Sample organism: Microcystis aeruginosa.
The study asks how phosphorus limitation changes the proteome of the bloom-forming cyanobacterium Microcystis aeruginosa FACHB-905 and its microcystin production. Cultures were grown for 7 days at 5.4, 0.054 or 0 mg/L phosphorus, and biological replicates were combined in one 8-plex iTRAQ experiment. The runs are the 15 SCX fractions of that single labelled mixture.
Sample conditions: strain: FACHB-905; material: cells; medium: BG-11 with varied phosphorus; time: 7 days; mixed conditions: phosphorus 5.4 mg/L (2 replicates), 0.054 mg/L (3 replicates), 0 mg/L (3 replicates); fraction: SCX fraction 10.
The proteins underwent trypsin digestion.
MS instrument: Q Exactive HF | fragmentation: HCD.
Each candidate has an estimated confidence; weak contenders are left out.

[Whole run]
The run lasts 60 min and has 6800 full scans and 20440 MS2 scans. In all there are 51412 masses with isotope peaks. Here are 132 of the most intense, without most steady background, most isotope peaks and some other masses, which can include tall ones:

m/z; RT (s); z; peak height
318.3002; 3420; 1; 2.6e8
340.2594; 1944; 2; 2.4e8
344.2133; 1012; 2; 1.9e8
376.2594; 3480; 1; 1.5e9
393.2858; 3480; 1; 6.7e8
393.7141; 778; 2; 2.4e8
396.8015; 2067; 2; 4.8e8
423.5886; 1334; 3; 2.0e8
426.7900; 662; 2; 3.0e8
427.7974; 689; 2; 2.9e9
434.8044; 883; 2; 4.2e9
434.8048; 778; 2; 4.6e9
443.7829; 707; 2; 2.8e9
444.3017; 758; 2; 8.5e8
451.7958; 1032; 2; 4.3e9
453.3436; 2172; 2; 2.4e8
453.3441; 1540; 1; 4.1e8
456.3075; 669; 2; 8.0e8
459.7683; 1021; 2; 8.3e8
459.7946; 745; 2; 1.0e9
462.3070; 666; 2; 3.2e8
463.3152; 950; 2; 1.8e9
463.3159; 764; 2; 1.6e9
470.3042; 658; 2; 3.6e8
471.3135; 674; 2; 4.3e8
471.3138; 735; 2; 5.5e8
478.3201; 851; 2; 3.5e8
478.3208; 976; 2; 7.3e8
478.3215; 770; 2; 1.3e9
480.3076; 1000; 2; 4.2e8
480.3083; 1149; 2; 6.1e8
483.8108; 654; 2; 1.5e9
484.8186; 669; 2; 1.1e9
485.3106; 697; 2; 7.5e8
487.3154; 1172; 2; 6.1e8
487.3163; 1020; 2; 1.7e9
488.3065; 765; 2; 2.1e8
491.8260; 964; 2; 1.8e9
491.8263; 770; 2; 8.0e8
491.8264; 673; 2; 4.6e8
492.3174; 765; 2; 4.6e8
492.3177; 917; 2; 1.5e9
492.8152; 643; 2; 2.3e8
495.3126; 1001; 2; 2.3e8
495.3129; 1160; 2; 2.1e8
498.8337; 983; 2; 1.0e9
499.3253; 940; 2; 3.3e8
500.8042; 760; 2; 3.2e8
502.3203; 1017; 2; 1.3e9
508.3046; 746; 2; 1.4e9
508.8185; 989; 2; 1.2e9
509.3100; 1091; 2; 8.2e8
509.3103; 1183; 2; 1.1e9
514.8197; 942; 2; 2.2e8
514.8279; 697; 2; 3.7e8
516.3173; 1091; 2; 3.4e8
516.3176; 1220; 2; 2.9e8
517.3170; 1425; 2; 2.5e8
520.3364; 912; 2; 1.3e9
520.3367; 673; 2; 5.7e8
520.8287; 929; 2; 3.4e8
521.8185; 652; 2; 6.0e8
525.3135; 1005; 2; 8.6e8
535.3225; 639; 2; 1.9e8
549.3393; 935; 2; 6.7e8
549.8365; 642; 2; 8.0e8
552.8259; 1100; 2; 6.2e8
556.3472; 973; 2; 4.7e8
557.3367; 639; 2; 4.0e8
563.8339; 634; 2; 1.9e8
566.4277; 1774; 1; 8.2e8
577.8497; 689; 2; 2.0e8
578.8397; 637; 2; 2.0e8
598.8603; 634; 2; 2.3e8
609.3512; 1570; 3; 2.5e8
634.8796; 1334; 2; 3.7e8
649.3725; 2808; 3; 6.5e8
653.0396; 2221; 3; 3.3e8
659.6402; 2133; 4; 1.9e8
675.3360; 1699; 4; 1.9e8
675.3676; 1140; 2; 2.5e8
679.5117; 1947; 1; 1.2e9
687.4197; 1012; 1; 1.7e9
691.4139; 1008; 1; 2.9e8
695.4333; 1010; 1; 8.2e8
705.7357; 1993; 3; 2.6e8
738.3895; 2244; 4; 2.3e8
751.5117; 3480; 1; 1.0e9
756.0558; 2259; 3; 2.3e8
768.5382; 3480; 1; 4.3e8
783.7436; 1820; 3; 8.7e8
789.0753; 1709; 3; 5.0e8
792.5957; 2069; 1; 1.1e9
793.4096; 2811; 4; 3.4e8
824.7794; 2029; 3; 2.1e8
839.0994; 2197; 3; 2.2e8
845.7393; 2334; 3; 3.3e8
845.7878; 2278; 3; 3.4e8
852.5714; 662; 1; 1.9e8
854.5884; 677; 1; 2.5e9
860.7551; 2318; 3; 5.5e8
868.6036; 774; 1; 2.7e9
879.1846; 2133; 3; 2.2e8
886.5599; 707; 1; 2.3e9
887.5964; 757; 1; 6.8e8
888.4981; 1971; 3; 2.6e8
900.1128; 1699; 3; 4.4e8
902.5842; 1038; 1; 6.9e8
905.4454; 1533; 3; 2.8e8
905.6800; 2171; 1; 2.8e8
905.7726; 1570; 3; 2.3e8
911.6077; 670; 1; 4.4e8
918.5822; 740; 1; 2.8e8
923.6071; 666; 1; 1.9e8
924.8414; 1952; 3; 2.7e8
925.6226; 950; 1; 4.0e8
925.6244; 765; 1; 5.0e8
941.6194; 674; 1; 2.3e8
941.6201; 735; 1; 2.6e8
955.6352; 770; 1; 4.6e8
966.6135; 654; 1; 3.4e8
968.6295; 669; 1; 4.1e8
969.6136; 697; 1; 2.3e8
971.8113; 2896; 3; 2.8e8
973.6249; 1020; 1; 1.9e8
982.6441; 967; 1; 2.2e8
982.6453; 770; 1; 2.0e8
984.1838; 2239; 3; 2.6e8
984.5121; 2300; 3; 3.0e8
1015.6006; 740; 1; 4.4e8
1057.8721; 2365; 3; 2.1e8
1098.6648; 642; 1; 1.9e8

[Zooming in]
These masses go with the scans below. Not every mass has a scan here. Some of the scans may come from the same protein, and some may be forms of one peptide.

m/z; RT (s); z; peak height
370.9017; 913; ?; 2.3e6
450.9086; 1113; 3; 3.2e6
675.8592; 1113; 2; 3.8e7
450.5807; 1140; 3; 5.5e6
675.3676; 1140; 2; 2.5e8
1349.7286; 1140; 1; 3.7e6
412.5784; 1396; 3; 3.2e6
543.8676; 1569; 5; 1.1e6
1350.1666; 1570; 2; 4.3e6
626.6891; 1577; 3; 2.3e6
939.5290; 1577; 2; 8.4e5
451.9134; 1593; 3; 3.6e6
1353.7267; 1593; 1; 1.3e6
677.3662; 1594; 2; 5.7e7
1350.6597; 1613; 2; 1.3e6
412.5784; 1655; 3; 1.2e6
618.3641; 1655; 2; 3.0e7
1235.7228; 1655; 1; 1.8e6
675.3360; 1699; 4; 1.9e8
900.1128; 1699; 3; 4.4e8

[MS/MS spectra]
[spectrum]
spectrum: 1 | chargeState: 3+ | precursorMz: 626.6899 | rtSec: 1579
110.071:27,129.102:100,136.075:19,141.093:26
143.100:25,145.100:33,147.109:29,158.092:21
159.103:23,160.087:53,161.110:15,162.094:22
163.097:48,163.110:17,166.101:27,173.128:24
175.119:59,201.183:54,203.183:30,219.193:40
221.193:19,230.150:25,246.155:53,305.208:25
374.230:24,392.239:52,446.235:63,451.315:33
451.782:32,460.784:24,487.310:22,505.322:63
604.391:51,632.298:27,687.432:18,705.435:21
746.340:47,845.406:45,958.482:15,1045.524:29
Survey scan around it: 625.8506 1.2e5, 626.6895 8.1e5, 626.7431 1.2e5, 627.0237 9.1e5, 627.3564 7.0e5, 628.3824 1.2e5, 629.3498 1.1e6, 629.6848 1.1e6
Sequence: SIVTK[iTRAQ8plex]SIVNADAEAR
Confidence: 0.99
Other candidates: none in contention
Protein: Allophycocyanin alpha chain (apcA, B0JRU9)
Ions assigned: 446.235 [y4] | 175.119 [y1] | 246.155 [y2] | 746.340 [y7] | 845.406 [y8] | 451.782 [b6-H2O++] | 1045.524 [y10] | 632.298 [y6] | 460.784 [b6++] | 173.128 [a2] | 158.092 [y1-NH3] | 958.482 [y9]

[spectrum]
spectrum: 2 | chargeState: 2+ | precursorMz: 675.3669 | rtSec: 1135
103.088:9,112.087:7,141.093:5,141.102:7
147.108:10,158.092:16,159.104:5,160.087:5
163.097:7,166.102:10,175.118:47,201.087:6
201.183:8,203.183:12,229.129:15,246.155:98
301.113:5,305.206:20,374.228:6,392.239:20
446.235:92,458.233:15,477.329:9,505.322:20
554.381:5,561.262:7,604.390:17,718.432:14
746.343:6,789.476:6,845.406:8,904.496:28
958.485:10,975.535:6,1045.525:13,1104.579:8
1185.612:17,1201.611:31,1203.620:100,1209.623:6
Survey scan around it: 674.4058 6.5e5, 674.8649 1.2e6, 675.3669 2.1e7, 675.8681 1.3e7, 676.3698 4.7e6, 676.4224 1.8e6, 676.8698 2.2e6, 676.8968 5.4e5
Relative to scan 1, the neutral mass is about 528.33 Da lighter. Shared peaks include scan 1's y1, y2, y4, y7, y8 and y9.
Sequence: [iTRAQ8plex]-SIVNADAEAR
Confidence: 0.99
Other candidates: none in contention
Protein: Allophycocyanin alpha chain (apcA, B0JRU9)
Ions assigned: 246.155 [y2] | 446.235 [y4] | 175.118 [y1] | 904.496 [b6] | 505.322 [b2] | 392.239 [b1] | 604.390 [b3] | 158.092 [y1-NH3] | 229.129 [y2-NH3] | 718.432 [b4] | 958.485 [y9] | 477.329 [a2] | 1104.579 [b8] | 845.406 [y8] | 561.262 [y5] | 112.087 [Imm-R-NH3] | 201.087 [AE internal] | 975.535 [b7] | 746.343 [y7] | 789.476 [b5] | 301.113 [NAD internal]

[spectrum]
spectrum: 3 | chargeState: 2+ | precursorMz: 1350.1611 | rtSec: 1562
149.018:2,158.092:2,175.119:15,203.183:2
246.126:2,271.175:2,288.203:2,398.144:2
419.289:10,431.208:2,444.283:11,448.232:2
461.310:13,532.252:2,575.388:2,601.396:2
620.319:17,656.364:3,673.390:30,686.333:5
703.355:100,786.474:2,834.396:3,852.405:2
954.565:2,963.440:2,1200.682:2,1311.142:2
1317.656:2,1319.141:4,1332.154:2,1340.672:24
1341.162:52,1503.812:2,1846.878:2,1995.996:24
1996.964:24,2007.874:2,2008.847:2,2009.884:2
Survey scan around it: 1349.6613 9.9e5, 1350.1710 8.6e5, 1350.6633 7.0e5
Sequence: [iTRAQ8plex]-RPDIVSPGGNAYGEEMTATC[Carbamidomethyl]LR selected as M+1
Confidence: 0.85
Other candidates: none of these (confidence 0.15)
Protein: Allophycocyanin alpha chain (apcA, B0JRU9)
Ions assigned: 703.355 [y6-H2O] | 1341.162 [precursor-NH3++] | 673.390 [b3] | 1340.672 [precursor-H2O++] | 620.319 [y5] | 175.119 [y1] | 461.310 [b1] | 656.364 [b3-NH3] | 834.396 [y7-H2O] | 786.474 [b4] | 288.203 [y2] | 532.252 [y4-NH3] | 448.232 [y3] | 852.405 [y7] | 963.440 [y8-H2O] | 158.092 [y1-NH3] | 431.208 [y3-NH3] | 954.565 [b6-H2O] | 271.175 [y2-NH3]

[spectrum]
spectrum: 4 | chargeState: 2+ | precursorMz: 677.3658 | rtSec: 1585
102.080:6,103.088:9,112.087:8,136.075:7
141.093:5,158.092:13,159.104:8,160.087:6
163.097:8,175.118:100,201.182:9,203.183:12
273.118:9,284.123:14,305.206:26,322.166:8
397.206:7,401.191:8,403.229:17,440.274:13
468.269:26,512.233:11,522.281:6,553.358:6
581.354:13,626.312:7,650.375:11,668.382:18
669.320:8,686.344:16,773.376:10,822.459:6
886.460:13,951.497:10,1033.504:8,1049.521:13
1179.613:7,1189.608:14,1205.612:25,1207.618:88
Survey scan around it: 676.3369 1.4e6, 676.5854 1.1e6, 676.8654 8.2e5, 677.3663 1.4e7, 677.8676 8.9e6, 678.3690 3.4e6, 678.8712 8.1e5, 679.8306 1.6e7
Sequence: [iTRAQ8plex]-YLSPGELDR
Confidence: 0.99
Other candidates: none in contention
Protein: Allophycocyanin alpha chain (apcA, B0JRU9)
Ions assigned: 175.118 [y1] | 468.269 [b1] | 668.382 [b3] | 403.229 [y3] | 686.344 [y6] | 284.123 [PGE internal] | 581.354 [b2] | 886.460 [y8] | 440.274 [a1] | 158.092 [y1-NH3] | 650.375 [b3-H2O] | 512.233 [PGELD internal] | 951.497 [b6] | 773.376 [y7] | 273.118 [y2-NH3] | 112.087 [Imm-R-NH3] | 669.320 [y6-NH3] | 397.206 [PGEL internal] | 1179.613 [b8] | 136.075 [Imm-Y] | 553.358 [a2] | 822.459 [b5]

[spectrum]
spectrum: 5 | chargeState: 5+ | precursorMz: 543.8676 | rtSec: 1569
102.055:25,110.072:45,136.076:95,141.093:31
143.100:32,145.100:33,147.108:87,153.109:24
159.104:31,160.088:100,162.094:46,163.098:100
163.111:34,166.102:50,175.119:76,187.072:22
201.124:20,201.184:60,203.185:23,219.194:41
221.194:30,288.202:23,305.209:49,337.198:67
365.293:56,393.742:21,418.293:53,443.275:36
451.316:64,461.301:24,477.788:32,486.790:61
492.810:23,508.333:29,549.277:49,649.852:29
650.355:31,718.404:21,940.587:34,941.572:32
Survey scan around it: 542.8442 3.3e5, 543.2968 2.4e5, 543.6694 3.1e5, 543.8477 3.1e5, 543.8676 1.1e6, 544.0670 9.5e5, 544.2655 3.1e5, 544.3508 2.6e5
Sequence: [iTRAQ8plex]-RPDIVSPGGN[Deamidated]AYGEEM[Oxidation]TATC[Carbamidomethyl]LR
Confidence: 0.70
Other candidates: [iTRAQ8plex]-RPDIVSPGGNAYGEEM[Oxidation]TATC[Carbamidomethyl]LR selected as M+1 (confidence 0.15); none of these (confidence 0.15)
The extra dalton could be deamidation or an isotope peak.
Protein: Allophycocyanin alpha chain (apcA, B0JRU9)
Ions assigned for the first candidate: 136.076 [Imm-Y] | 175.119 [y1] | 337.198 [b3++] | 486.790 [b6++] | 549.277 [y4] | 443.275 [b5++] | 477.788 [b6-H2O++] | 650.355 [b10++ isotope] | 649.852 [b10++] | 102.055 [Imm-E] | 288.202 [y2] | 393.742 [b4++]

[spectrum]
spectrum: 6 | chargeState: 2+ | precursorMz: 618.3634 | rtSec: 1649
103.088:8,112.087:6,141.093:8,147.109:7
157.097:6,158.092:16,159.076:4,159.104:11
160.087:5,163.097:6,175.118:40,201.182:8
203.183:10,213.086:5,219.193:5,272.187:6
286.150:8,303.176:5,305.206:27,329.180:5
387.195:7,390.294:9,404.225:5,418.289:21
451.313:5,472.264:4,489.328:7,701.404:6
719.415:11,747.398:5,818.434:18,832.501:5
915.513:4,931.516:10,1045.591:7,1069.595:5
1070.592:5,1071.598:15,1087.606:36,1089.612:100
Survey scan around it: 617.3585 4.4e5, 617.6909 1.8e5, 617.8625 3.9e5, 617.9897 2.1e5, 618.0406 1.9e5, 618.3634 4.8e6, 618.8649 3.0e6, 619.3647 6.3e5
Sequence: [iTRAQ8plex]-IAETLTGAR
Confidence: 0.99
Other candidates: none in contention
Protein: Allophycocyanin alpha chain (apcA, B0JRU9)
Ions assigned: 175.118 [y1] | 418.289 [b1] | 818.434 [y8] | 158.092 [y1-NH3] | 719.415 [b4] | 390.294 [a1] | 286.150 [y3-NH3] | 387.195 [y4-NH3] | 489.328 [b2] | 701.404 [b4-H2O] | 112.087 [Imm-R-NH3] | 747.398 [y7] | 404.225 [y4] | 832.501 [b5] | 303.176 [y3]

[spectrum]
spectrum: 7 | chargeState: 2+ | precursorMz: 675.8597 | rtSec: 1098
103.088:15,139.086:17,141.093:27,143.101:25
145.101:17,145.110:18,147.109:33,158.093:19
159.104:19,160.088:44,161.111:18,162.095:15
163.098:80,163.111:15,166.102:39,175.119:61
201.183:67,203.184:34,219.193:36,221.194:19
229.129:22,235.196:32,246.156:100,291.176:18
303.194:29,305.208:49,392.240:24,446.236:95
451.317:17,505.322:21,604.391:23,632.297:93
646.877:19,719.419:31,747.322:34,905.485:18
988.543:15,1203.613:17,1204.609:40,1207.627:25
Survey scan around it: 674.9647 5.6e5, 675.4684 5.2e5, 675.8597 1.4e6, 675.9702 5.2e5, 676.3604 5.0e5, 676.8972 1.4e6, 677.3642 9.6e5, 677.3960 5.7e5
Against scan 2, this peptide measures about 0.99 Da heavier. The peaks in common include scan 2's b1, b2, b3, y1, y2 and y4. Moved by the same mass: that scan's b4 to 719.419, b6 to 905.485, y7 to 747.322.
Sequence: [iTRAQ8plex]-SIVN[Deamidated]ADAEAR
Confidence: 0.99
Other candidates: none in contention
Protein: Allophycocyanin alpha chain (apcA, B0JRU9)
Ions assigned: 246.156 [y2] | 446.236 [y4] | 632.297 [y6] | 175.119 [y1] | 305.208 [intact tag] | 747.322 [y7] | 719.419 [b4] | 392.240 [b1] | 604.391 [b3] | 229.129 [y2-NH3] | 505.322 [b2] | 158.093 [y1-NH3] | 905.485 [b6]

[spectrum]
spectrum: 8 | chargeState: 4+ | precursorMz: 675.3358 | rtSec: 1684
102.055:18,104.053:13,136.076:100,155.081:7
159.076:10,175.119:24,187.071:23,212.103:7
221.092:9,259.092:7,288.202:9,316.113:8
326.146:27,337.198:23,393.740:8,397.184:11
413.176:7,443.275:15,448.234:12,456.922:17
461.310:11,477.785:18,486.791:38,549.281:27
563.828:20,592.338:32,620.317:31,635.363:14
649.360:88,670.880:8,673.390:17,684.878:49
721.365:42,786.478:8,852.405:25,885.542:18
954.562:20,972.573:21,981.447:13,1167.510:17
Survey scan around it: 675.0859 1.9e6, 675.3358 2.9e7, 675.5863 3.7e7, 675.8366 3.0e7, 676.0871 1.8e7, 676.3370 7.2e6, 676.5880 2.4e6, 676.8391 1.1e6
Sequence: [iTRAQ8plex]-RPDIVSPGGNAYGEEMTATC[Carbamidomethyl]LR
Confidence: 0.99
Other candidates: none in contention
Protein: Allophycocyanin alpha chain (apcA, B0JRU9)
Ions assigned: 136.076 [Imm-Y] | 649.360 [b10++] | 684.878 [b11++] | 721.365 [y6] | 486.791 [b6++] | 592.338 [b9++] | 620.317 [y5] | 549.281 [y4] | 326.146 [PGGN internal] | 852.405 [y7] | 175.119 [y1] | 337.198 [b3++] | 187.071 [GE internal] | 972.573 [b6] | 563.828 [b8++] | 954.562 [b6-H2O] | 885.542 [b5] | 102.055 [Imm-E] | 477.785 [b6-H2O++] | 673.390 [b3] | 1167.510 [y10] | 443.275 [b5++] | 104.053 [Imm-M] | 981.447 [y8] | 448.234 [y3] | 461.310 [b1] | 397.184 [PGGNA internal] | 159.076 [GE-CO internal] | 221.092 [YG internal] | 288.202 [y2] | 786.478 [b4] | 316.113 [GEE internal] | 393.740 [b4++] | 212.103 [PGG internal] | 259.092 [EE internal] | 155.081 [PG internal]

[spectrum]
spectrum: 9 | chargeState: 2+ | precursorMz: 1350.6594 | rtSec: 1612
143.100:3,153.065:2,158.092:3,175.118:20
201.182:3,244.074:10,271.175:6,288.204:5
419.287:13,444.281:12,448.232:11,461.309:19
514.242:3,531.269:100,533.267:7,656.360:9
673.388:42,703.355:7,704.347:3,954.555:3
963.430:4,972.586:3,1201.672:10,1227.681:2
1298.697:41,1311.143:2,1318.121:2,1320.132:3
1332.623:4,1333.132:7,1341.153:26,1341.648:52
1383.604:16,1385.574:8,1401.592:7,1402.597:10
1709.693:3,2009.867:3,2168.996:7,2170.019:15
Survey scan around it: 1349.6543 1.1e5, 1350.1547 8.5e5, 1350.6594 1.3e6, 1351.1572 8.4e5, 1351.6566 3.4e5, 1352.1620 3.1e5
Sequence: [iTRAQ8plex]-RPDIVSPGGN[Deamidated]AYGEEMTATC[Carbamidomethyl]LR selected as M+1
Confidence: 0.85
Other candidates: none of these (confidence 0.15)
Protein: Allophycocyanin alpha chain (apcA, B0JRU9)
Ions assigned: 531.269 [y4-H2O] | 1341.648 [precursor-NH3++] | 673.388 [b3] | 1298.697 [b10] | 1341.153 [precursor-H2O++] | 175.118 [y1] | 461.309 [b1] | 1383.604 [y12-H2O] | 448.232 [y3] | 1402.597 [y12 isotope] | 656.360 [b3-NH3] | 1401.592 [y12] | 703.355 [y6-H2O] | 271.175 [y2-NH3] | 288.204 [y2] | 963.430 [y8-H2O] | 704.347 [y6-NH3] | 954.555 [b6-H2O] | 2009.867 [y19-NH3] | 1709.693 [y16-H2O] | 158.092 [y1-NH3] | 972.586 [b6]

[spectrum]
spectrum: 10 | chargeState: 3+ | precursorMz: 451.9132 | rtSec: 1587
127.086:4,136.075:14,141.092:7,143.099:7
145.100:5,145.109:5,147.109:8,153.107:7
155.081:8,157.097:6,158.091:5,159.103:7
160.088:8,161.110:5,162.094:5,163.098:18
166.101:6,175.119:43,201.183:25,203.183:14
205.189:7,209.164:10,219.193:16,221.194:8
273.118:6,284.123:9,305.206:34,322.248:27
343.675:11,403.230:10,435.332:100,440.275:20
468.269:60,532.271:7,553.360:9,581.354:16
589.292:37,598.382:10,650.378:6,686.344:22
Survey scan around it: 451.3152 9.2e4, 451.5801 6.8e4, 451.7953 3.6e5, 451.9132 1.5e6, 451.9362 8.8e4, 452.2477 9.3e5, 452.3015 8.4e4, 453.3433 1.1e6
The same neutral mass as scan 4, at another charge and at about the same time. Shared peaks include scan 4's b1, b2, y1, y3 and y6.
Sequence: [iTRAQ8plex]-YLSPGELDR
Confidence: 0.99
Other candidates: none in contention
Protein: Allophycocyanin alpha chain (apcA, B0JRU9)
Ions assigned: 468.269 [b1] | 175.119 [y1] | 589.292 [y5] | 686.344 [y6] | 440.275 [a1] | 581.354 [b2] | 136.075 [Imm-Y] | 343.675 [y6++] | 403.230 [y3] | 553.360 [a2] | 284.123 [PGE internal] | 155.081 [PG internal] | 532.271 [y4] | 650.378 [b3-H2O] | 273.118 [y2-NH3] | 158.091 [y1-NH3] | 127.086 [PG-CO internal]

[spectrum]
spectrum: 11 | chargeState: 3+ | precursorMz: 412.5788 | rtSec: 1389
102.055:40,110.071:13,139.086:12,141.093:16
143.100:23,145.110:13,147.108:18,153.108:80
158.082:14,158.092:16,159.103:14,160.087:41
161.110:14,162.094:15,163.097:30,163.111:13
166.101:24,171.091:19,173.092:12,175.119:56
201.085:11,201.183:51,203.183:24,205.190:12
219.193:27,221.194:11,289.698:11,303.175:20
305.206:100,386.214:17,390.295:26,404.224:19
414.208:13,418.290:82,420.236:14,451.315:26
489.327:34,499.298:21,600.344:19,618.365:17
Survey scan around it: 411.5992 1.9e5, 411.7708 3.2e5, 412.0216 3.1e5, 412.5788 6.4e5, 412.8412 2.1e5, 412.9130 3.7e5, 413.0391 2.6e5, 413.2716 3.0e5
The same neutral mass as scan 6, at another charge, but 4 min earlier. Recurring here: that scan's b1, b2, y1, y3 and y4.
Sequence: [iTRAQ8plex]-IAETLTGAR
Confidence: 0.99
Other candidates: none in contention
Protein: Allophycocyanin alpha chain (apcA, B0JRU9)
Ions assigned: 418.290 [b1] | 175.119 [y1] | 102.055 [Imm-E] | 489.327 [b2] | 390.295 [a1] | 499.298 [y5-H2O] | 303.175 [y3] | 404.224 [y4] | 600.344 [y6-H2O] | 386.214 [y4-H2O] | 618.365 [b3] | 158.092 [y1-NH3]

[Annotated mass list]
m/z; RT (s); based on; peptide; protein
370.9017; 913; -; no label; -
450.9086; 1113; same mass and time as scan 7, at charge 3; [iTRAQ8plex]-SIVN[Deamidated]ADAEAR; apcA
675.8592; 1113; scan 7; [iTRAQ8plex]-SIVN[Deamidated]ADAEAR; apcA
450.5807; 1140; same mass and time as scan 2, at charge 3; [iTRAQ8plex]-SIVNADAEAR; apcA
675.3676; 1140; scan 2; [iTRAQ8plex]-SIVNADAEAR; apcA
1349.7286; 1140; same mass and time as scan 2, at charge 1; [iTRAQ8plex]-SIVNADAEAR; apcA
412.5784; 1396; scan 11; [iTRAQ8plex]-IAETLTGAR; apcA
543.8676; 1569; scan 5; [iTRAQ8plex]-RPDIVSPGGN[Deamidated]AYGEEM[Oxidation]TATC[Carbamidomethyl]LR (uncertain); apcA
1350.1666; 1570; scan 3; [iTRAQ8plex]-RPDIVSPGGNAYGEEMTATC[Carbamidomethyl]LR selected as M+1; apcA
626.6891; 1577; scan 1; SIVTK[iTRAQ8plex]SIVNADAEAR; apcA
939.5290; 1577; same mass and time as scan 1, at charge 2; SIVTK[iTRAQ8plex]SIVNADAEAR; apcA
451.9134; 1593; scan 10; [iTRAQ8plex]-YLSPGELDR; apcA
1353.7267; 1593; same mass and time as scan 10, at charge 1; [iTRAQ8plex]-YLSPGELDR; apcA
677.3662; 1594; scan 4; [iTRAQ8plex]-YLSPGELDR; apcA
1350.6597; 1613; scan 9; [iTRAQ8plex]-RPDIVSPGGN[Deamidated]AYGEEMTATC[Carbamidomethyl]LR selected as M+1; apcA
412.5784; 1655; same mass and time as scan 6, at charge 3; [iTRAQ8plex]-IAETLTGAR; apcA
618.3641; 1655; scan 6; [iTRAQ8plex]-IAETLTGAR; apcA
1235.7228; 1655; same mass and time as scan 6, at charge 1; [iTRAQ8plex]-IAETLTGAR; apcA
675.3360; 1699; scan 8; [iTRAQ8plex]-RPDIVSPGGNAYGEEMTATC[Carbamidomethyl]LR; apcA
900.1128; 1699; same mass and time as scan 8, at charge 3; [iTRAQ8plex]-RPDIVSPGGNAYGEEMTATC[Carbamidomethyl]LR; apcA

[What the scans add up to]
- Scans 1, 2, 3, 4, 5, 6, 7, 8, 9, 10 and 11: 5 peptides of Allophycocyanin alpha chain (apcA, B0JRU9). These scans cover residues 2-25, 39-47 and 62-83 of its 161 residues.